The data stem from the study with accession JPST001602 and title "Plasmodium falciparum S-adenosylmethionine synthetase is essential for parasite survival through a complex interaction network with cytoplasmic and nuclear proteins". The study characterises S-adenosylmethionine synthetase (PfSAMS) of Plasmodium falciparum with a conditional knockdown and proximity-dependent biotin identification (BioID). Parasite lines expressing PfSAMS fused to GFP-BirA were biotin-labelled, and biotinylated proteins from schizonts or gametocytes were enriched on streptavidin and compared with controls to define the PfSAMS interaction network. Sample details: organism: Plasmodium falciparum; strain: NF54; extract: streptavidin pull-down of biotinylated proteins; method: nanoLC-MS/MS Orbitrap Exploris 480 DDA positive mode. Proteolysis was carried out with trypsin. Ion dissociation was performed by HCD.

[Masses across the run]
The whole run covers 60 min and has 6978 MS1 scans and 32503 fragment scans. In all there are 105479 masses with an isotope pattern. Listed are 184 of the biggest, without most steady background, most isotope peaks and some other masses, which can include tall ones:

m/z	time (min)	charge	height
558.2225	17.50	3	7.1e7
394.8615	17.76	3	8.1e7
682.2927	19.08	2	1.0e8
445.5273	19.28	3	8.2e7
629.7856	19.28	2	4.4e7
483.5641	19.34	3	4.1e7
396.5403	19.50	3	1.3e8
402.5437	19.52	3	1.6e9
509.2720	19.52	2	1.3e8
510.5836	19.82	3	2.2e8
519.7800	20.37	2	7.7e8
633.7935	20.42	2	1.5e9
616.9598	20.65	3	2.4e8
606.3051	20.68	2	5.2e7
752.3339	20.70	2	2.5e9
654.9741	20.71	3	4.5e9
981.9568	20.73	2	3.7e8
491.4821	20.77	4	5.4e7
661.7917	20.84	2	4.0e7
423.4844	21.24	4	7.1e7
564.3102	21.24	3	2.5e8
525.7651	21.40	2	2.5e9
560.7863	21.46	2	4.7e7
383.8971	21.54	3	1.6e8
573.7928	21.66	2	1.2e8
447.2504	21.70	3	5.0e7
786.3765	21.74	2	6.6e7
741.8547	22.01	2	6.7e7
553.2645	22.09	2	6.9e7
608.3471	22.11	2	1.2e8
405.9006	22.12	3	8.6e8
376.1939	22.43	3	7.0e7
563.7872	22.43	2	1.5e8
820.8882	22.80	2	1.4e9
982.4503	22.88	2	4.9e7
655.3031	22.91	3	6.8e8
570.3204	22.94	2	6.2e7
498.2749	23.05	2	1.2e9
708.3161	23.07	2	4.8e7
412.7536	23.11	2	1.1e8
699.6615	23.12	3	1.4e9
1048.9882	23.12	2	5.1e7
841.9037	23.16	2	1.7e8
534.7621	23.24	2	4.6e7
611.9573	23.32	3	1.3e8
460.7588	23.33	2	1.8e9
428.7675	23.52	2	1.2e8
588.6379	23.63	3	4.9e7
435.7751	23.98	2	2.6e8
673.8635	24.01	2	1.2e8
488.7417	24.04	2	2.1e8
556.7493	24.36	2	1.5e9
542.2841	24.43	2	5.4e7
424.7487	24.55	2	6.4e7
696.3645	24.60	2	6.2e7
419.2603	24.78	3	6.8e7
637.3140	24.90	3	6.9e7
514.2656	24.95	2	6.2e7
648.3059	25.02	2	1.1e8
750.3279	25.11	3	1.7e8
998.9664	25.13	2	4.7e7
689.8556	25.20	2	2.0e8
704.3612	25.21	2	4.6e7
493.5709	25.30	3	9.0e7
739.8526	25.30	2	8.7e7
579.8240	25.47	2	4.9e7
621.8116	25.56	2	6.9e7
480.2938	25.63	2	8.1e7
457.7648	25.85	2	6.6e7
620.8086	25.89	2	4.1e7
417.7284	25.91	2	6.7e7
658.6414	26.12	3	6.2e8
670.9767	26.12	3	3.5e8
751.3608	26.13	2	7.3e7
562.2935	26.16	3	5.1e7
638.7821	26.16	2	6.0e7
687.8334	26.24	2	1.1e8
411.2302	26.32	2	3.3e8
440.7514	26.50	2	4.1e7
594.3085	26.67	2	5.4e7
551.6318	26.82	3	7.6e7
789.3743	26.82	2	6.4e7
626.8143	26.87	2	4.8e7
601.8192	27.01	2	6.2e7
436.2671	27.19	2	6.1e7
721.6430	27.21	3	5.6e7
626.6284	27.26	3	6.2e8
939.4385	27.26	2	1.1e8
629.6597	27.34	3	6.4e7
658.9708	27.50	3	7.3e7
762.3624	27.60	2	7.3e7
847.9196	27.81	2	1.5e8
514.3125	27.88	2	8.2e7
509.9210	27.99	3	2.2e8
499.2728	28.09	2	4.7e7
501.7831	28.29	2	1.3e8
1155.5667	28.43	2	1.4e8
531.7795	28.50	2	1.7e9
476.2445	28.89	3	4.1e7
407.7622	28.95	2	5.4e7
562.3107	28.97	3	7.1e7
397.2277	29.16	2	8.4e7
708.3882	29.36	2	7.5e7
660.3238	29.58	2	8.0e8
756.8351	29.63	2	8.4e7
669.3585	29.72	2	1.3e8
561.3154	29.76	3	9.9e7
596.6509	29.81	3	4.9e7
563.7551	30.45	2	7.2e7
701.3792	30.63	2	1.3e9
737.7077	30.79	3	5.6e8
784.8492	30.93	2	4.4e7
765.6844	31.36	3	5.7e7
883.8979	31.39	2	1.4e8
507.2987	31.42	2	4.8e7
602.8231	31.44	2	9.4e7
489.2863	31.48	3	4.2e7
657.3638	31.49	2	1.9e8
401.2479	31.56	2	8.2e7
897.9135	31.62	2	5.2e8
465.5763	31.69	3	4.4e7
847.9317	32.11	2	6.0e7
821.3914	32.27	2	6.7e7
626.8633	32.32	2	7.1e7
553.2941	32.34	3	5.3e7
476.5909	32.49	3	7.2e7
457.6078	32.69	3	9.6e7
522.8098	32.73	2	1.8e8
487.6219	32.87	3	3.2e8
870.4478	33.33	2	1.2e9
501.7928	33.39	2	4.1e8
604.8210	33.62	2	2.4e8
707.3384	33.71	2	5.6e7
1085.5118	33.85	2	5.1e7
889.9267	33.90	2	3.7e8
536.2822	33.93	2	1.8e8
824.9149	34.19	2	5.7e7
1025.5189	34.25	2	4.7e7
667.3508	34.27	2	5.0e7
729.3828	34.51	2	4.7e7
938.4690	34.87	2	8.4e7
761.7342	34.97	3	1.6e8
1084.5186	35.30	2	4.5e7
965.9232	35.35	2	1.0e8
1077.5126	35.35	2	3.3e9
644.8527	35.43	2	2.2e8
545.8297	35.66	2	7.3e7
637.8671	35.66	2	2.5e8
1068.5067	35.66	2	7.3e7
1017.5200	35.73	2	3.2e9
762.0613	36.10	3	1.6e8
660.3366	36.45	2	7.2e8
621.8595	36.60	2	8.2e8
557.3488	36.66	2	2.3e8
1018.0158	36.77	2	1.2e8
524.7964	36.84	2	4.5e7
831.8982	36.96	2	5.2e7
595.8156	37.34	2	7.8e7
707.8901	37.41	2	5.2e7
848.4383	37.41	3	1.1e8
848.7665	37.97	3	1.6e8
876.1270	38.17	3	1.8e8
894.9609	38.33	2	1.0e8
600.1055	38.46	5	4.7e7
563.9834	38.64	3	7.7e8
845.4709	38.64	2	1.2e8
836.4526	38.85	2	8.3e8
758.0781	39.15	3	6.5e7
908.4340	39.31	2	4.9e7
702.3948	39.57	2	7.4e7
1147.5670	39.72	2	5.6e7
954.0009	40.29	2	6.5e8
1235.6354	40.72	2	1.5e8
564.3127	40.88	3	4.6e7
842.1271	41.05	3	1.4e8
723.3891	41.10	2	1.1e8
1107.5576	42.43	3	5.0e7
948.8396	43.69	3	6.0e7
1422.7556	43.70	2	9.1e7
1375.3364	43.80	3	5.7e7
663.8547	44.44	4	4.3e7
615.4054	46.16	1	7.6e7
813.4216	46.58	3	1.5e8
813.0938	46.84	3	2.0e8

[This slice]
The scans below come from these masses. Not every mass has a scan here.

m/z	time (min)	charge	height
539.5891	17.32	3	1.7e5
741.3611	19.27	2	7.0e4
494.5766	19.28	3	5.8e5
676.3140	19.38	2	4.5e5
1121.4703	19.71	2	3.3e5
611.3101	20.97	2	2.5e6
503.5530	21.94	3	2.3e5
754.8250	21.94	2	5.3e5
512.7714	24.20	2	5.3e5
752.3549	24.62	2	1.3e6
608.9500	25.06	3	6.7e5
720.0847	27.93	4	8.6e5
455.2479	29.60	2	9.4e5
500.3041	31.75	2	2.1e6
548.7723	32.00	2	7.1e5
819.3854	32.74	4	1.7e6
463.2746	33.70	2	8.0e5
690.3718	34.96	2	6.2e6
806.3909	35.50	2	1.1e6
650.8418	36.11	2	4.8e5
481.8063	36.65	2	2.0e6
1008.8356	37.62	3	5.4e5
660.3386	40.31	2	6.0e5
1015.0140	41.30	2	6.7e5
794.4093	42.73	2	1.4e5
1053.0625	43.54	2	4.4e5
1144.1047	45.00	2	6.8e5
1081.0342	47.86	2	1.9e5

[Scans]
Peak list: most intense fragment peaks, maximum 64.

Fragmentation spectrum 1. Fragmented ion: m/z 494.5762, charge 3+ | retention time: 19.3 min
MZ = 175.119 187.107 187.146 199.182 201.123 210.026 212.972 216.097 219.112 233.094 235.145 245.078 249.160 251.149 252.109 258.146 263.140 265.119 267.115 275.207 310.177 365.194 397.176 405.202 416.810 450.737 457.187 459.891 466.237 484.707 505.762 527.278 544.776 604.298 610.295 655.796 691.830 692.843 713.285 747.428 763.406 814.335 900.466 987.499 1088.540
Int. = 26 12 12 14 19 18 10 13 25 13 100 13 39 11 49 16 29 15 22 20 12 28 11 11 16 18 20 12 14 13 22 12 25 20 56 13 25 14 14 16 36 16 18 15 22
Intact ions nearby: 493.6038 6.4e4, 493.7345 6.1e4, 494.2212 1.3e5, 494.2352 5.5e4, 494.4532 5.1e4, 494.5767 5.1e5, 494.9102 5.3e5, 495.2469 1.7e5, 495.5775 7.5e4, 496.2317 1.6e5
Proposed peptides:
1. VYMTSHMDELKK (very strong, 99%)
Peak labels: a2+ = 235.145 | b2+ = 263.140 | y2+ = 275.207 | y7++ = 450.737 | internal MTSH = 457.187 | y9++ = 544.776 | y10++ = 610.295 | y11++ = 691.830 | y6+ = 763.406 | y7+ = 900.466 | y8+ = 987.499 | y9+ = 1088.540

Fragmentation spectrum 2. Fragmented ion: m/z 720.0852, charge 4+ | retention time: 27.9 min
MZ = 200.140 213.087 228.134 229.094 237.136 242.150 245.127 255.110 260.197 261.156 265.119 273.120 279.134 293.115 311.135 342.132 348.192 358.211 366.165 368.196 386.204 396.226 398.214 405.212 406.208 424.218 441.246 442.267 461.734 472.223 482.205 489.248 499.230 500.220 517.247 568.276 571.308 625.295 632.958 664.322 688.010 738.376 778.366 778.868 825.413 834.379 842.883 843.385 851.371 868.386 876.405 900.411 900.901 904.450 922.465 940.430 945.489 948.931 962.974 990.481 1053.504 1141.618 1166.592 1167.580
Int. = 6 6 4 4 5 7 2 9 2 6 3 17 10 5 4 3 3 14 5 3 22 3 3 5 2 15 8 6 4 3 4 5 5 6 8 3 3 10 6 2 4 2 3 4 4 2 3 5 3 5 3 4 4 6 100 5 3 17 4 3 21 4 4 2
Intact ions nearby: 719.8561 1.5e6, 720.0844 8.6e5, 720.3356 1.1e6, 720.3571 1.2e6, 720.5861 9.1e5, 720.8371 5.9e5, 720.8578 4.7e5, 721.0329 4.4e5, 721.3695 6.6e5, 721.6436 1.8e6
Proposed peptides:
1. YESFIGGNIPDESSYDINNHNIHNK (strong, 90%)
Peak labels: y2+ = 261.156 | a2+ = 265.119 | b2+ = 293.115 | y3+ = 398.214 | y22++++ = 625.295 | y16+++ = 632.958 | y13++ = 778.366 | y13++ isotope = 778.868 | y14-NH3++ = 834.379 | y14++ = 842.883 | y14++ isotope = 843.385 | b8-NH3+ = 851.371 | b8+ = 868.386 | y15++ = 900.411 | y16-NH3++ = 940.430 | y16++ = 948.931 | y8+ = 990.481 | y18-H2O++ = 1053.504

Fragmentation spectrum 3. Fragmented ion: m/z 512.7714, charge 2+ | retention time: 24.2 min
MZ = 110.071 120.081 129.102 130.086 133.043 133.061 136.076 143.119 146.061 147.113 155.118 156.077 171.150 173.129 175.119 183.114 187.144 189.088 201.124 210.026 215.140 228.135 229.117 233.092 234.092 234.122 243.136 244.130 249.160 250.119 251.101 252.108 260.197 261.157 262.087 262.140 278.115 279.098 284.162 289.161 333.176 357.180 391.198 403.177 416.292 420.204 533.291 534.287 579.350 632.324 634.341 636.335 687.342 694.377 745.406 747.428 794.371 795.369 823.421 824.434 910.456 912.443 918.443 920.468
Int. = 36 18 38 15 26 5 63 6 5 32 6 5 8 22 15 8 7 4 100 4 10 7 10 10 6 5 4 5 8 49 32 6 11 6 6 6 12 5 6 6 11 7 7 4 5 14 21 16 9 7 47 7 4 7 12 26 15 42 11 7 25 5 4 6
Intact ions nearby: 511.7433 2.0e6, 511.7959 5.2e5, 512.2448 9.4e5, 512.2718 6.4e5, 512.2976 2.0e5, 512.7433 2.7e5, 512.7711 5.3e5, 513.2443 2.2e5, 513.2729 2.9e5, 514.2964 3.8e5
Proposed peptides:
1. NYITSIADK (very strong, 99%)
Peak labels: y1-H2O+ = 129.102 | y1-NH3+ = 130.086 | imm. Y = 136.076 | y1+ = 147.113 | y2-H2O+ = 244.130 | a2+ = 250.119 | y2+ = 262.140 | b2+ = 278.115 | y3+ = 333.176 | b3+ = 391.198 | y5+ = 533.291 | y6+ = 634.341 | y7+ = 747.428

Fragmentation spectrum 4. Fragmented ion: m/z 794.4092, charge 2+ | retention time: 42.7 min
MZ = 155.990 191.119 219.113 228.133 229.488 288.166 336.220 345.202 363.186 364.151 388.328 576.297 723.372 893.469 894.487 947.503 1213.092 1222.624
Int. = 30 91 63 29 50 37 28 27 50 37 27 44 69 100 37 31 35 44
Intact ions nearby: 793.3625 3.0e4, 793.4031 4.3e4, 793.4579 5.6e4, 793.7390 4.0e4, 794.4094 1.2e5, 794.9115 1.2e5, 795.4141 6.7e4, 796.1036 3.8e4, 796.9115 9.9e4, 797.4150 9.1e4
Proposed peptides:
1. AFFDTLGIFNVSEK (strong, 90%)
Peak labels: a2+ = 191.119 | b2+ = 219.113 | y3+ = 363.186 | internal FDT = 364.151 | y5+ = 576.297 | y6+ = 723.372 | y8+ = 893.469 | y11+ = 1222.624

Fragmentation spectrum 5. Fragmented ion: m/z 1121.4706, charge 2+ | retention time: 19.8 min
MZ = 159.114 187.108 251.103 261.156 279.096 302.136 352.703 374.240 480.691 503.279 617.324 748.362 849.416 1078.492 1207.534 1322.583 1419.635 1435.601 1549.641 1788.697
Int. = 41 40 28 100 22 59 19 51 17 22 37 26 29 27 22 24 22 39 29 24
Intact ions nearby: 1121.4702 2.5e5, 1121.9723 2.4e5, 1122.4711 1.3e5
Proposed peptides:
1. SVDYNNNNNENDTMNEINK (very strong, 99%)
Peak labels: a2+ = 159.114 | b2+ = 187.108 | internal DY-CO = 251.103 | y2+ = 261.156 | internal DY = 279.096 | b3+ = 302.136 | y3+ = 374.240 | y4+ = 503.279 | y5+ = 617.324 | y6+ = 748.362 | y7+ = 849.416 | y9+ = 1078.492 | y10+ = 1207.534 | y12+ = 1435.601 | y13+ = 1549.641

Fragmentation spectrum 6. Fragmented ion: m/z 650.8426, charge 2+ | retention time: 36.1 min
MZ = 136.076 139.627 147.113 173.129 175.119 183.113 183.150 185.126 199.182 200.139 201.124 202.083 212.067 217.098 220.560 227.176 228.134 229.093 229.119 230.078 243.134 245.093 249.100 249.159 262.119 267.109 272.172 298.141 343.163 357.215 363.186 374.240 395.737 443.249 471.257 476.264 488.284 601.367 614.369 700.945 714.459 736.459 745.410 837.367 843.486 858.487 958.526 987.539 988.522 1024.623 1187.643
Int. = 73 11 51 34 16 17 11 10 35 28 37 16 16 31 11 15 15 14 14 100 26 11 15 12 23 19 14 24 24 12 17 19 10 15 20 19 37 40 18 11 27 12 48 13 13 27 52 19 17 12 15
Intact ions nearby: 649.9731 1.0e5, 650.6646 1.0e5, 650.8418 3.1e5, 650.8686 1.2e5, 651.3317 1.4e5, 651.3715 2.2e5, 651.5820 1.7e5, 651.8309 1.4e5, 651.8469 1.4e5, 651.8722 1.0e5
Proposed peptides:
1. DNLDELINNLK (very strong, 99%)
Peak labels: y1+ = 147.113 | a2+ = 202.083 | b2-H2O+ = 212.067 | b2+ = 230.078 | b3+ = 343.163 | y3-NH3+ = 357.215 | y3+ = 374.240 | y4-NH3+ = 471.257 | y4+ = 488.284 | y5+ = 601.367 | y6+ = 714.459 | y7+ = 843.486 | y8+ = 958.526

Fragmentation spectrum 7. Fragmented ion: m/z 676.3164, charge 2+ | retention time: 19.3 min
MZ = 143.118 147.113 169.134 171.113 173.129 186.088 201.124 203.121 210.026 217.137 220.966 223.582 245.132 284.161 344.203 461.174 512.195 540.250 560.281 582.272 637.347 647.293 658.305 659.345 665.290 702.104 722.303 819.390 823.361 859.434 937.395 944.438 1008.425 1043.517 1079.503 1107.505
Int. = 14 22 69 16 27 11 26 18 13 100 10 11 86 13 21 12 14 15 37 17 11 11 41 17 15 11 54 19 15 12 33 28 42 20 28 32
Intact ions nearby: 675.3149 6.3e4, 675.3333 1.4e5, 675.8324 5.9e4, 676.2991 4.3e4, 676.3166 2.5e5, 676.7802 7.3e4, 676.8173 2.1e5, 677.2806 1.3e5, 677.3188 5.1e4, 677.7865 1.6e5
Proposed peptides:
1. IMVANTPM[Oxidation]DTDK (very strong, 99%)
Peak labels: internal VA-CO = 143.118 | y1+ = 147.113 | internal VA = 171.113 | internal AN = 186.088 | a2+ = 217.137 | b2+ = 245.132 | b3+ = 344.203 | internal TPM[Oxidation]D = 461.174 | y6-CH4SO+ = 658.305 | y6+ = 722.303 | y7+ = 823.361 | y8+ = 937.395 | y9-CH4SO+ = 944.438 | y9+ = 1008.425 | y10+ = 1107.505

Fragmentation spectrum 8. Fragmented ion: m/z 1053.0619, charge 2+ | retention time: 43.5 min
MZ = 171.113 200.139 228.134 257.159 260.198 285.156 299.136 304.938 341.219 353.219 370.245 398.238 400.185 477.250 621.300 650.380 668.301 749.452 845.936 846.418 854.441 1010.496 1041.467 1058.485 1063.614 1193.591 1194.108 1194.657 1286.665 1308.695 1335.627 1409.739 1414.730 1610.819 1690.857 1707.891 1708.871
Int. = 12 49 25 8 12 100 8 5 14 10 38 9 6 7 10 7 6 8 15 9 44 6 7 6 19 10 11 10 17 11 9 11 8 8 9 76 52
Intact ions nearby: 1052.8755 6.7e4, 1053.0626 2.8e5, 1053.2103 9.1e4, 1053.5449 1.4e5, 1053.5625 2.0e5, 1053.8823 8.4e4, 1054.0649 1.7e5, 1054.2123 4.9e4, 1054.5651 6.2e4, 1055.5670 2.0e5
Proposed peptides:
1. IGNIPSNTNMSNLVNYLLK (very strong, 99%)
Peak labels: b2+ = 171.113 | internal NI-CO = 200.139 | internal NI = 228.134 | a3+ = 257.159 | y2+ = 260.198 | b3+ = 285.156 | internal PSN = 299.136 | a4+ = 370.245 | b4+ = 398.238 | internal PSNT = 400.185 | y5+ = 650.380 | y6+ = 749.452 | y15-NH3++ = 845.936 | y15++ = 854.441 | y9+ = 1063.614 | y10+ = 1194.657 | y11+ = 1308.695 | y12+ = 1409.739 | y14+ = 1610.819 | y15-NH3+ = 1690.857 | y15+ = 1707.891

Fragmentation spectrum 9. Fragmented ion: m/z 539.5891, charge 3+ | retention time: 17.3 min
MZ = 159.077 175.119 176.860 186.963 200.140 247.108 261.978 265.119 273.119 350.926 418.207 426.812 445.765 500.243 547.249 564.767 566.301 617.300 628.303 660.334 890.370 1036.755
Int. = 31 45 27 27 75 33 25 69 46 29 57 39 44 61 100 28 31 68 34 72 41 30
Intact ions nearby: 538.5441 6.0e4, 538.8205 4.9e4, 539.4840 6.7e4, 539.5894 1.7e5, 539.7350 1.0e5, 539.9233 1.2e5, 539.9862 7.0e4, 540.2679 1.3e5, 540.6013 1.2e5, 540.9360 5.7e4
Proposed peptides:
1. KNEQINDDLENER (very strong, 99%)
Peak labels: y1+ = 175.119 | y4-H2O++ = 265.119 | y3+ = 418.207 | b4+ = 500.243 | y4+ = 547.249 | y5+ = 660.334

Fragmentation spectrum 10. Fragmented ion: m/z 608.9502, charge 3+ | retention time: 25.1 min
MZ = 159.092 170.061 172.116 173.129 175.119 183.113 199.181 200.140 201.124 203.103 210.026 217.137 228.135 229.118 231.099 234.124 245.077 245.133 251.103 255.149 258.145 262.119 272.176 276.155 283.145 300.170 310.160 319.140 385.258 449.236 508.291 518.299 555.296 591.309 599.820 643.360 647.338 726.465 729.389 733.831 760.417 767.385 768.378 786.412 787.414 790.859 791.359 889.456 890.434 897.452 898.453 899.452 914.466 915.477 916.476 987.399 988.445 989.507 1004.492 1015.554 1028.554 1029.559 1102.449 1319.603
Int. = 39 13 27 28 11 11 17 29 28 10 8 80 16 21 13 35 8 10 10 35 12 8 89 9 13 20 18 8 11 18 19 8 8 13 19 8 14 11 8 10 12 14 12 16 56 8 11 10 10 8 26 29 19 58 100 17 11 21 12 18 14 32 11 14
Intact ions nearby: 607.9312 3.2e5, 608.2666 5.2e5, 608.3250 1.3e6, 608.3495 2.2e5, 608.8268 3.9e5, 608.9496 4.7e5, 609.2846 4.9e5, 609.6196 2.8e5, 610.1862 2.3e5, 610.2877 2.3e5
Proposed peptides:
1. MINFGEEDEIENKEK (very strong, 99%)
Peak labels: a2+ = 217.137 | b2+ = 245.133 | y2-H2O+ = 258.145 | y2+ = 276.155 | y4+ = 518.299 | y5+ = 647.338 | y12++ = 733.831 | y6+ = 760.417 | y13++ = 790.859 | y13++ isotope = 791.359 | y7+ = 889.456 | y8+ = 1004.492 | y11+ = 1319.603

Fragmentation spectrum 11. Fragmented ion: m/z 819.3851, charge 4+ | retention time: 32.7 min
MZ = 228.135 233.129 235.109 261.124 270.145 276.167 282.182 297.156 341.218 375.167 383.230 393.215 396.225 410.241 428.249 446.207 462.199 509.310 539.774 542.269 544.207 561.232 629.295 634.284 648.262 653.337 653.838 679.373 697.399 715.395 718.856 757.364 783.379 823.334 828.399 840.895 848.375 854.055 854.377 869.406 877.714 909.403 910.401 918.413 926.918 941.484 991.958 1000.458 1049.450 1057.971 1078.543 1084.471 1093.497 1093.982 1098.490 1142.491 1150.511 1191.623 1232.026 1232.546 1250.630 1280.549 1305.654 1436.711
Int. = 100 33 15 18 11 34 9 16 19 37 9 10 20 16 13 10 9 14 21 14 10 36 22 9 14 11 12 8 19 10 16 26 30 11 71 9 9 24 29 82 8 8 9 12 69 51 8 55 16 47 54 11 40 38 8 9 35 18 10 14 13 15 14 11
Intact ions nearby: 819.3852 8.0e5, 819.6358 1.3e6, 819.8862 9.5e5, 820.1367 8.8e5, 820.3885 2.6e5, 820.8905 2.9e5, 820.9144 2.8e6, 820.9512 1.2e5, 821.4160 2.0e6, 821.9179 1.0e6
Proposed peptides:
1. LNLSVTSPYNADFDGDEMNLHLAQSHETR (very strong, 99%)
Peak labels: b2+ = 228.135 | internal PY-CO = 233.129 | internal PY = 261.124 | y2+ = 276.167 | b3+ = 341.218 | internal PYN = 375.167 | b4-H2O+ = 410.241 | b4+ = 428.249 | internal PYNA = 446.207 | internal SPYN = 462.199 | b5-H2O+ = 509.310 | y9++ = 539.774 | y4+ = 542.269 | internal PYNAD = 561.232 | y5+ = 629.295 | y11++ = 653.337 | y11++ isotope = 653.838 | b7-H2O+ = 697.399 | b7+ = 715.395 | y12++ = 718.856 | y6+ = 757.364 | y13++ = 783.379 | y7+ = 828.399 | y14++ = 840.895 | y22+++ = 854.055 | y15++ = 869.406 | y16-NH3++ = 918.413 | y16++ = 926.918 | y8+ = 941.484 | y17++ = 1000.458 | y18-NH3++ = 1049.450 | y18++ = 1057.971 | y9+ = 1078.543 | y19-H2O++ = 1084.471 | y19++ = 1093.497 | y20++ = 1150.511 | y10+ = 1191.623 | y21++ = 1232.026 | y22++ = 1280.549 | y11+ = 1305.654 | y12+ = 1436.711

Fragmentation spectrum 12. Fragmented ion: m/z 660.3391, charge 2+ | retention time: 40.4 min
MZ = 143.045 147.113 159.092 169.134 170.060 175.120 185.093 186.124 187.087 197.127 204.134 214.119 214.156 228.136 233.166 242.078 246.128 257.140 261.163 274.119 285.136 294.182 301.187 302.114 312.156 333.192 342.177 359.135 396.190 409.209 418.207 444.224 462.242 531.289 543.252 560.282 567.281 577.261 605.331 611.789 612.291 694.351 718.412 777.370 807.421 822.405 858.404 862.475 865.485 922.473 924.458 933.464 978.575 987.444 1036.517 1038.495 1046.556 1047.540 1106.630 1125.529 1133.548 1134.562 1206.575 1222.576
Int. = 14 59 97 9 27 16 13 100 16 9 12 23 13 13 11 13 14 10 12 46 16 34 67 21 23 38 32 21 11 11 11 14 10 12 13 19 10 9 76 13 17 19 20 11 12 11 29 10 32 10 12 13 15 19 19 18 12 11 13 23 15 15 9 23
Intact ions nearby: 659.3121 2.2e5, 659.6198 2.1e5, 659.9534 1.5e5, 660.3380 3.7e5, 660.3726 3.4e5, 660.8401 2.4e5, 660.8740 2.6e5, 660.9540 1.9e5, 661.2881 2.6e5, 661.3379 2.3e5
Proposed peptides:
1. IC[Carbamidomethyl]IDTLYFFK (strong, 90%)
Peak labels: y1+ = 147.113 | a2+ = 246.128 | b2+ = 274.119 | y2+ = 294.182 | y7+ = 933.464 | y8+ = 1046.556 | y9+ = 1206.575
Probable second peptide in the scan: NVQIFLPVDFK, 2+, precursor 660.37. Ions: b2+ = 214.119 | b3+ = 342.177 | y3+ = 409.209 | y5+ = 605.331 | y6+ = 718.412

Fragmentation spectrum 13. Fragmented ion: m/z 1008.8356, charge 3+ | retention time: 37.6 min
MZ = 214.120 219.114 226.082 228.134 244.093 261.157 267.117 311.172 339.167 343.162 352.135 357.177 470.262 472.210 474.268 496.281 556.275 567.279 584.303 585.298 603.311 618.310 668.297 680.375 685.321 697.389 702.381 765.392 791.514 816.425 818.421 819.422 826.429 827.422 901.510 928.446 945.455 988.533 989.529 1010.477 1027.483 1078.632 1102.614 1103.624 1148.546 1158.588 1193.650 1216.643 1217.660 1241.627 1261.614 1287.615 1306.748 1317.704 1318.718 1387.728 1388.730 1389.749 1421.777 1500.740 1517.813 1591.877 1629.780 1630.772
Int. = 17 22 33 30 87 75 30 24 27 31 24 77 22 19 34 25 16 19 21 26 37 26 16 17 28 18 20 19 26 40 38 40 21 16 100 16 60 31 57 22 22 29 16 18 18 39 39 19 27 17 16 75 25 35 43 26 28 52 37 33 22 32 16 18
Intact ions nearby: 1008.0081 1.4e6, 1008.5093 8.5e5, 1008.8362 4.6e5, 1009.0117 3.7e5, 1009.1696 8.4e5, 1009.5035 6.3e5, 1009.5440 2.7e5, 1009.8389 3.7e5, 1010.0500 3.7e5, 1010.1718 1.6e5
Proposed peptides:
1. ENIINLENLENVENVENVENVENVNK (very strong, 99%)
Peak labels: internal NV = 214.120 | b2-H2O+ = 226.082 | internal NI = 228.134 | b2+ = 244.093 | y2+ = 261.157 | b3-H2O+ = 339.167 | internal ENV = 343.162 | b3+ = 357.177 | b4+ = 470.262 | y4+ = 474.268 | b5-NH3+ = 567.279 | b5+ = 584.303 | y5-H2O+ = 585.298 | y5+ = 603.311 | b6+ = 697.389 | y6+ = 702.381 | y7+ = 816.425 | b7+ = 826.429 | y8-NH3+ = 928.446 | y8+ = 945.455 | y10+ = 1158.588 | y11+ = 1287.615 | y13+ = 1500.740 | y14+ = 1629.780 | y14+ isotope = 1630.772
Probable second peptide in the scan: SEPLGLDLDTGEPIIAHLK, 2+, precursor 1009.55. Ions: y7+ = 791.514 | y10+ = 1078.632 | y11+ = 1193.650 | y12+ = 1306.748 | y15+ = 1591.877

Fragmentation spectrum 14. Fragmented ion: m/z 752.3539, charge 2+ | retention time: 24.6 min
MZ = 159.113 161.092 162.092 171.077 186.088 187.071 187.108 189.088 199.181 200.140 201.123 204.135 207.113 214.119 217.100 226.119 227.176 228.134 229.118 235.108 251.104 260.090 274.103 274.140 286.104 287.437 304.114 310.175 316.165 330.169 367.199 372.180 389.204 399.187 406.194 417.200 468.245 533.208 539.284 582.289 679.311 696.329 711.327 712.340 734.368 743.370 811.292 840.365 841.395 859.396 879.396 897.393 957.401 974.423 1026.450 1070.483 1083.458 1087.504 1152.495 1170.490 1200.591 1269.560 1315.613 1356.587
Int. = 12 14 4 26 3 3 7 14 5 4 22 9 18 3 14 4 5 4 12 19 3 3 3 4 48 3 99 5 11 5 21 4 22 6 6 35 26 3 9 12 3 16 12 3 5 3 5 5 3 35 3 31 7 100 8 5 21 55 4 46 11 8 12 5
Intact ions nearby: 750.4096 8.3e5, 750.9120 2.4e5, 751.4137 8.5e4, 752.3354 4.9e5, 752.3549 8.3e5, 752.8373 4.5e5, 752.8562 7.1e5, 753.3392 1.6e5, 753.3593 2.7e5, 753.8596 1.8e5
Proposed peptides:
1. STDLIDYNNTGYK (very strong, 99%)
Peak labels: a2+ = 161.092 | b2-H2O+ = 171.077 | b2+ = 189.088 | internal LI-CO = 199.181 | internal DL-CO = 201.123 | internal LI = 227.176 | internal DL = 229.118 | b3-H2O+ = 286.104 | b3+ = 304.114 | y2+ = 310.175 | internal TDL = 330.169 | y3+ = 367.199 | a4+ = 389.204 | b4-H2O+ = 399.187 | b4+ = 417.200 | y4+ = 468.245 | y5+ = 582.289 | y6-NH3+ = 679.311 | y6+ = 696.329 | y7-H2O+ = 841.395 | y7+ = 859.396 | y8-NH3+ = 957.401 | y8+ = 974.423 | y9-NH3+ = 1070.483 | y9+ = 1087.504 | y10+ = 1200.591 | y11+ = 1315.613
Probable second peptide in the scan: FSVSGEGEGDATYGK, 2+, precursor 752.34. Ions: y2+ = 204.135 | b2+ = 235.108 | y5+ = 539.284 | y7+ = 711.327 | y9+ = 897.393 | y11+ = 1083.458 | y12+ = 1170.490 | y13+ = 1269.560 | y14+ = 1356.587

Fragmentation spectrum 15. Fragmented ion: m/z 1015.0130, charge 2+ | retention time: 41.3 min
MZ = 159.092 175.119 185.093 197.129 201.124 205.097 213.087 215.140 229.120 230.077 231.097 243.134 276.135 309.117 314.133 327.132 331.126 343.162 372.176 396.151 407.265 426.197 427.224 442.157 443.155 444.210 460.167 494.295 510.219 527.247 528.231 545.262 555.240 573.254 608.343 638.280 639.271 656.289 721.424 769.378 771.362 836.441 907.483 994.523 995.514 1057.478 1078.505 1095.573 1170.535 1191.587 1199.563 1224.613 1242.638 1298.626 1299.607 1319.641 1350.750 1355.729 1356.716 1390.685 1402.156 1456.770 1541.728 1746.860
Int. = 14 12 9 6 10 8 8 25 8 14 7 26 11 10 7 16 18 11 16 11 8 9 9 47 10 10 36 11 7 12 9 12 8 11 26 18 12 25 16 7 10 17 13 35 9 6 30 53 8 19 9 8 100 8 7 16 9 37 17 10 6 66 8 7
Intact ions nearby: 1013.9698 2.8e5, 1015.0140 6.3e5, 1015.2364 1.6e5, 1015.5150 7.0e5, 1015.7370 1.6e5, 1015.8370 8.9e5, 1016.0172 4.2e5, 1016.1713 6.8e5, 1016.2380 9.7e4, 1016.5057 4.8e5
Proposed peptides:
1. ETNDITIFTSADINSFIK (very strong, 99%)
Peak labels: internal IT-H2O = 197.129 | internal DI-CO = 201.124 | b2-H2O+ = 213.087 | internal IT = 215.140 | internal DI = 229.120 | internal ND = 230.077 | b2+ = 231.097 | b3-H2O+ = 327.132 | internal TND = 331.126 | internal NDI = 343.162 | y3+ = 407.265 | b4-H2O+ = 442.157 | internal TNDI = 444.210 | b4+ = 460.167 | y4+ = 494.295 | b5-H2O+ = 555.240 | b5+ = 573.254 | y5+ = 608.343 | b6-H2O+ = 656.289 | y6+ = 721.424 | b7-H2O+ = 769.378 | y7+ = 836.441 | y8+ = 907.483 | y9+ = 994.523 | y10+ = 1095.573 | y11-H2O+ = 1224.613 | y11+ = 1242.638 | y12+ = 1355.729 | y13+ = 1456.770

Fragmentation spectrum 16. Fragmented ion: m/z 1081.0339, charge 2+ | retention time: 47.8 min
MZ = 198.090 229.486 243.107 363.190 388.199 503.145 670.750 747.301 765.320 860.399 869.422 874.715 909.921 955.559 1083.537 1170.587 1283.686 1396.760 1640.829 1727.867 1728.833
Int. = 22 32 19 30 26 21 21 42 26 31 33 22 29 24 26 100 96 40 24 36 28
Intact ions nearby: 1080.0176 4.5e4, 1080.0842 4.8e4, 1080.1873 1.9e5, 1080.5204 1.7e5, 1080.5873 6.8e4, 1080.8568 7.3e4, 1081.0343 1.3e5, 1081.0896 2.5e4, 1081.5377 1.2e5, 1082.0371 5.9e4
Proposed peptides:
1. AGTGFSDEILSTLYETLSEK (strong, 90%)
Peak labels: y3+ = 363.190 | b8-H2O+ = 747.301 | b8+ = 765.320 | y7+ = 869.422 | y9+ = 1083.537 | y10+ = 1170.587 | y11+ = 1283.686 | y12+ = 1396.760 | y14+ = 1640.829 | y15+ = 1727.867

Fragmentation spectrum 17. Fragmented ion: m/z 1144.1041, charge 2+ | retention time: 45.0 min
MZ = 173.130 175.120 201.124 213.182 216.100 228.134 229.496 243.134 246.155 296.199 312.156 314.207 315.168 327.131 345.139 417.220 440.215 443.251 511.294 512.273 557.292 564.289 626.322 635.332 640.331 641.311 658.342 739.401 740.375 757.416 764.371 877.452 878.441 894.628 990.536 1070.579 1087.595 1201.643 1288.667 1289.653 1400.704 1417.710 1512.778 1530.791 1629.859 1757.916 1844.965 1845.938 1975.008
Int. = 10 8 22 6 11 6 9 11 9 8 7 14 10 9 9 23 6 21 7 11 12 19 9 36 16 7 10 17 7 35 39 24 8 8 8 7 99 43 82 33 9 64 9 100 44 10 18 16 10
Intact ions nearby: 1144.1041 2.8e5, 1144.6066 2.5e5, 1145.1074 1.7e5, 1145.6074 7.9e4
Proposed peptides:
1. SLIESQVLESNPLLEAFGNAR (very strong, 99%)
Peak labels: a2+ = 173.130 | y1+ = 175.120 | b2+ = 201.124 | internal SQ = 216.100 | internal QV = 228.134 | internal IE = 243.134 | y2+ = 246.155 | b3-H2O+ = 296.199 | b3+ = 314.207 | internal SQV = 315.168 | internal ESQ-H2O = 327.131 | internal ESQ = 345.139 | y4+ = 417.220 | b4+ = 443.251 | b5-H2O+ = 512.273 | y5+ = 564.289 | y6+ = 635.332 | b6-H2O+ = 640.331 | b6-NH3+ = 641.311 | b6+ = 658.342 | b7-H2O+ = 739.401 | b7-NH3+ = 740.375 | b7+ = 757.416 | y7+ = 764.371 | y8+ = 877.452 | y9+ = 990.536 | y10-NH3+ = 1070.579 | y10+ = 1087.595 | y11+ = 1201.643 | y12+ = 1288.667 | y13-NH3+ = 1400.704 | y13+ = 1417.710 | y14-H2O+ = 1512.778 | y14+ = 1530.791 | y15+ = 1629.859 | y16+ = 1757.916 | y17+ = 1844.965

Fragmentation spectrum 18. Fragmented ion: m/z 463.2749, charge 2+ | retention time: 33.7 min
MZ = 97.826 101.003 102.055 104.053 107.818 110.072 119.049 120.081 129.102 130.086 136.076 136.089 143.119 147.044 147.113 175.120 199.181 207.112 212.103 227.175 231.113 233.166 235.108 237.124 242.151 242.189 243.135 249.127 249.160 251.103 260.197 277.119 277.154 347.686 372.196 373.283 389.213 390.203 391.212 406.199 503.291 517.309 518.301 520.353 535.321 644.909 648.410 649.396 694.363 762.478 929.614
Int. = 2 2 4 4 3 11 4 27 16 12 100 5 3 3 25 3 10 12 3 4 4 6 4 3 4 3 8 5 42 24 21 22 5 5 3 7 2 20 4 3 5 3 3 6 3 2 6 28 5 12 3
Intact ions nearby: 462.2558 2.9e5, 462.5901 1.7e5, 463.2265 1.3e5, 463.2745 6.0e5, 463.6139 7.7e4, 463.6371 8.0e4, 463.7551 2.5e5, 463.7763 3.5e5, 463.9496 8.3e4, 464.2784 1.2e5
Proposed peptides:
1. YIEFIIK (very strong, 99%)
Peak labels: imm. E = 102.055 | imm. F = 120.081 | y1-H2O+ = 129.102 | y1-NH3+ = 130.086 | imm. Y = 136.076 | y1+ = 147.113 | internal II-CO = 199.181 | internal II = 227.175 | y2-H2O+ = 242.189 | internal IE = 243.135 | a2+ = 249.160 | y2+ = 260.197 | internal EF = 277.119 | b2+ = 277.154 | internal IEF-H2O = 372.196 | y3+ = 373.283 | internal IEF = 390.203 | b3+ = 406.199 | internal IEFI = 503.291 | y4+ = 520.353 | y5+ = 649.396 | y6+ = 762.478

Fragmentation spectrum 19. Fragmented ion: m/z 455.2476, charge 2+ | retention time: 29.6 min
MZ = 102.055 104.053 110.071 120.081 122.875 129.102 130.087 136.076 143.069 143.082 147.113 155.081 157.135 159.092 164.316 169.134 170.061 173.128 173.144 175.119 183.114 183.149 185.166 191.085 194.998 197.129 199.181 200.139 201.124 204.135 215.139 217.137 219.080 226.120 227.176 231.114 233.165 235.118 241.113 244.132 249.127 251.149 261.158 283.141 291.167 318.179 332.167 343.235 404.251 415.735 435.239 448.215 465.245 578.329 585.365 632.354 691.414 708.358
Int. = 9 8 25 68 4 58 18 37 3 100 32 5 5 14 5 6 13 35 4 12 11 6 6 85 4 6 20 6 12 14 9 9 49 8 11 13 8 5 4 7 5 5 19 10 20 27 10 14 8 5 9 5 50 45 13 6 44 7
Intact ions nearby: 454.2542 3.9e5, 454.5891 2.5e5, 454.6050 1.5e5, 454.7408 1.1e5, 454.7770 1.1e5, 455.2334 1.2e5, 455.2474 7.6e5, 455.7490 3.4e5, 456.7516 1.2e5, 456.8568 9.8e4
Proposed peptides:
1. SMILFGNK (very strong, 99%)
Peak labels: imm. M = 104.053 | imm. F = 120.081 | y1-H2O+ = 129.102 | y1-NH3+ = 130.087 | y1+ = 147.113 | a2+ = 191.085 | internal IL-CO = 199.181 | b2+ = 219.080 | internal IL = 227.176 | y2-NH3+ = 244.132 | y2+ = 261.158 | y3+ = 318.179 | b3+ = 332.167 | y4-NH3+ = 448.215 | y4+ = 465.245 | y5+ = 578.329 | y6+ = 691.414

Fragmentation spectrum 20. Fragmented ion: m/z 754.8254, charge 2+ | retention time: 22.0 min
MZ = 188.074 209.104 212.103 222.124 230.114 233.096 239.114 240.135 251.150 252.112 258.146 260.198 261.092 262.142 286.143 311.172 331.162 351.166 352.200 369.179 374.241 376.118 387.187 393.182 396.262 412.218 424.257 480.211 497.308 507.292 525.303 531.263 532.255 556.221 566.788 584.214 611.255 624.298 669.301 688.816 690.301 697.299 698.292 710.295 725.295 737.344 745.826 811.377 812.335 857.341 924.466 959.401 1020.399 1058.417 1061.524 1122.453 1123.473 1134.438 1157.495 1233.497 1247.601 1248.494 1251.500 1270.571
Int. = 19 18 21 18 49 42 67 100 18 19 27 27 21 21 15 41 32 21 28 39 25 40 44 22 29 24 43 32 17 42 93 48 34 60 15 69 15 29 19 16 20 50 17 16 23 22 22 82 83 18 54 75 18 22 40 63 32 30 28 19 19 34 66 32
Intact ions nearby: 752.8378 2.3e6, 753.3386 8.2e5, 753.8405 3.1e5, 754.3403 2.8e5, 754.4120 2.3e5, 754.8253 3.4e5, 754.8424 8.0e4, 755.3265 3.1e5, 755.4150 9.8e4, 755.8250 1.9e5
Proposed peptides:
1. EKEYFSNMSMDK (very strong, 99%)
Peak labels: b2-H2O+ = 240.135 | b2+ = 258.146 | y2+ = 262.142 | b3-H2O+ = 369.179 | b3+ = 387.187 | y3+ = 393.182 | y4+ = 480.211 | y5+ = 611.255 | y11++ = 690.301 | y6+ = 725.295 | precursor-H2O++ = 745.826 | y7+ = 812.335 | y8+ = 959.401 | y9+ = 1122.453 | y10-H2O+ = 1233.497 | y10+ = 1251.500

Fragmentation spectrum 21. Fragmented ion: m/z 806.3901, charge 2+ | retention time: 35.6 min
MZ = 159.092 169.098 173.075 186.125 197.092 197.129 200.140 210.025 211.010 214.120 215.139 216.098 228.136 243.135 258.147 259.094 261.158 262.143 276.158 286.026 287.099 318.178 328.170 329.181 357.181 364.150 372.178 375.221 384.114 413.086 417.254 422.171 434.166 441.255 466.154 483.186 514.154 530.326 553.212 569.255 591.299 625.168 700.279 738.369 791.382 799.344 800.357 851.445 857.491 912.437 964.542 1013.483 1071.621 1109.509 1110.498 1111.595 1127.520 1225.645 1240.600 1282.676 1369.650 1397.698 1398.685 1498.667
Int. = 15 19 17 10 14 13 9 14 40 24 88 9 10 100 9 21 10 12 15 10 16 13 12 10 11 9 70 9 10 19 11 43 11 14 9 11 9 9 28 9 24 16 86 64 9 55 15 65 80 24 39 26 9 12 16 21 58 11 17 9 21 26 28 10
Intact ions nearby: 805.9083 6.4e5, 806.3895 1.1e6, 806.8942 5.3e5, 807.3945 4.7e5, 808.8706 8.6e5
Proposed peptides:
1. IEEINTLVFMC[Carbamidomethyl]DK (strong, 90%)
Peak labels: internal IN-CO = 200.140 | a2+ = 215.139 | internal NT = 216.098 | internal IN = 228.136 | b2+ = 243.135 | internal EE = 259.094 | y2+ = 262.143 | internal INT = 329.181 | b3+ = 372.178 | y3+ = 422.171 | y4+ = 553.212 | y5+ = 700.279 | y6+ = 799.344 | y7+ = 912.437 | y8+ = 1013.483 | y9-H2O+ = 1109.509 | y9-NH3+ = 1110.498 | y9+ = 1127.520 | y10+ = 1240.600 | y11+ = 1369.650

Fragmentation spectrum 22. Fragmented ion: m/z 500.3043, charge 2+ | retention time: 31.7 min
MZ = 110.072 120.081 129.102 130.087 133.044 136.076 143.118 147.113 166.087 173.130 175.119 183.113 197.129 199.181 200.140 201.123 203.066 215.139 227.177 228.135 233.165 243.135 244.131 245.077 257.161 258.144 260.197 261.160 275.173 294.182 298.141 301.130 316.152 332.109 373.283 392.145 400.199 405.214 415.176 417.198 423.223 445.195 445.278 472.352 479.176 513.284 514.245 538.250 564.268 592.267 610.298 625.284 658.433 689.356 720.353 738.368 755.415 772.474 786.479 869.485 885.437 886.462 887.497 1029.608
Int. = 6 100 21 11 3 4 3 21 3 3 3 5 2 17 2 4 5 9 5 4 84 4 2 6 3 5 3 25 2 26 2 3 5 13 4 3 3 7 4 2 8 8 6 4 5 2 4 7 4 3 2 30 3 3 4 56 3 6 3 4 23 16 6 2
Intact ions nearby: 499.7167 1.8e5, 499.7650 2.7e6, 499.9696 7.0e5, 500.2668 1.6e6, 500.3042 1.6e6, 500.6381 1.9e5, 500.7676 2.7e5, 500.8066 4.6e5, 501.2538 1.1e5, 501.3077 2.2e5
Proposed peptides:
1. INNWVLIK (strong, 90%)
Peak labels: y1-H2O+ = 129.102 | y1-NH3+ = 130.087 | y1+ = 147.113 | a2+ = 200.140 | b2+ = 228.135 | y2+ = 260.197 | y3+ = 373.283 | y4+ = 472.352 | b5-NH3+ = 610.298 | y5+ = 658.433 | y6+ = 772.474 | y7-NH3+ = 869.485
Probable second peptide in the scan: LFLSDEFK, 2+, precursor 499.76. Ions: b2+ = 261.160 | y2+ = 294.182 | y3+ = 423.223 | y4+ = 538.250 | y5+ = 625.284 | y6+ = 738.368 | y7+ = 885.437

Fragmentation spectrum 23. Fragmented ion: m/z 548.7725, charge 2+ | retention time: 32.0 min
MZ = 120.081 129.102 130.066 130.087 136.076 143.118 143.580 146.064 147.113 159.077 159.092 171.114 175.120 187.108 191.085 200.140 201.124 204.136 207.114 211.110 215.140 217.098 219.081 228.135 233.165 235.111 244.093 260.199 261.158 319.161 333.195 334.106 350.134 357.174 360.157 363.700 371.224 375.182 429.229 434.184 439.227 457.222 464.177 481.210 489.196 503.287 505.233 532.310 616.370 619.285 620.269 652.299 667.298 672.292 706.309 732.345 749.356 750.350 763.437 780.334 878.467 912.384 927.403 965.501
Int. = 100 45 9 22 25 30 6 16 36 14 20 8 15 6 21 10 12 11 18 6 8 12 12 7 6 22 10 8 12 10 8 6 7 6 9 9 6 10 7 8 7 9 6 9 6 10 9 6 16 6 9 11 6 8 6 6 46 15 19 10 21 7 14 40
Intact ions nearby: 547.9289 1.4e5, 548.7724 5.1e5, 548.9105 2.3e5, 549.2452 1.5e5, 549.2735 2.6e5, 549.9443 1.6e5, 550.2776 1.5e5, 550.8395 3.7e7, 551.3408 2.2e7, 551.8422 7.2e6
Proposed peptides:
1. MSDFLNELK (very strong, 99%)
Peak labels: imm. F = 120.081 | y1-H2O+ = 129.102 | y1-NH3+ = 130.087 | y1+ = 147.113 | a2+ = 191.085 | b2+ = 219.081 | y2+ = 260.199 | b3+ = 334.106 | internal SDF = 350.134 | y4+ = 503.287 | y5+ = 616.370 | y6+ = 763.437 | y7+ = 878.467 | y8+ = 965.501

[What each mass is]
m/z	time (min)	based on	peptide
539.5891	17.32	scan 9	KNEQINDDLENER
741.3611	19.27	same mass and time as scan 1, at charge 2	VYMTSHMDELKK
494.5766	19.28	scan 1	VYMTSHMDELKK
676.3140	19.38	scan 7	IMVANTPM[Oxidation]DTDK
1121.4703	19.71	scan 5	SVDYNNNNNENDTMNEINK
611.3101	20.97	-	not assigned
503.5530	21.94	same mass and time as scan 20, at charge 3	EKEYFSNMSMDK
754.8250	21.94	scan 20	EKEYFSNMSMDK
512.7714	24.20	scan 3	NYITSIADK
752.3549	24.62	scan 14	STDLIDYNNTGYK
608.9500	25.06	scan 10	MINFGEEDEIENKEK
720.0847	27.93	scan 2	YESFIGGNIPDESSYDINNHNIHNK
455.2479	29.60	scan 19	SMILFGNK
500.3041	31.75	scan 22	INNWVLIK
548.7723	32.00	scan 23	MSDFLNELK
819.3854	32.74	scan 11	LNLSVTSPYNADFDGDEMNLHLAQSHETR
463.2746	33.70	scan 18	YIEFIIK
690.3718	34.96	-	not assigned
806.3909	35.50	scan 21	IEEINTLVFMC[Carbamidomethyl]DK
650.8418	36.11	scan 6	DNLDELINNLK
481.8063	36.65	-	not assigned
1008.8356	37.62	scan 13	ENIINLENLENVENVENVENVENVNK
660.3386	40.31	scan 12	IC[Carbamidomethyl]IDTLYFFK
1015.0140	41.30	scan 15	ETNDITIFTSADINSFIK
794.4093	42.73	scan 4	AFFDTLGIFNVSEK
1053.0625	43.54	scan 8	IGNIPSNTNMSNLVNYLLK
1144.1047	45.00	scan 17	SLIESQVLESNPLLEAFGNAR
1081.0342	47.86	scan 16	AGTGFSDEILSTLYETLSEK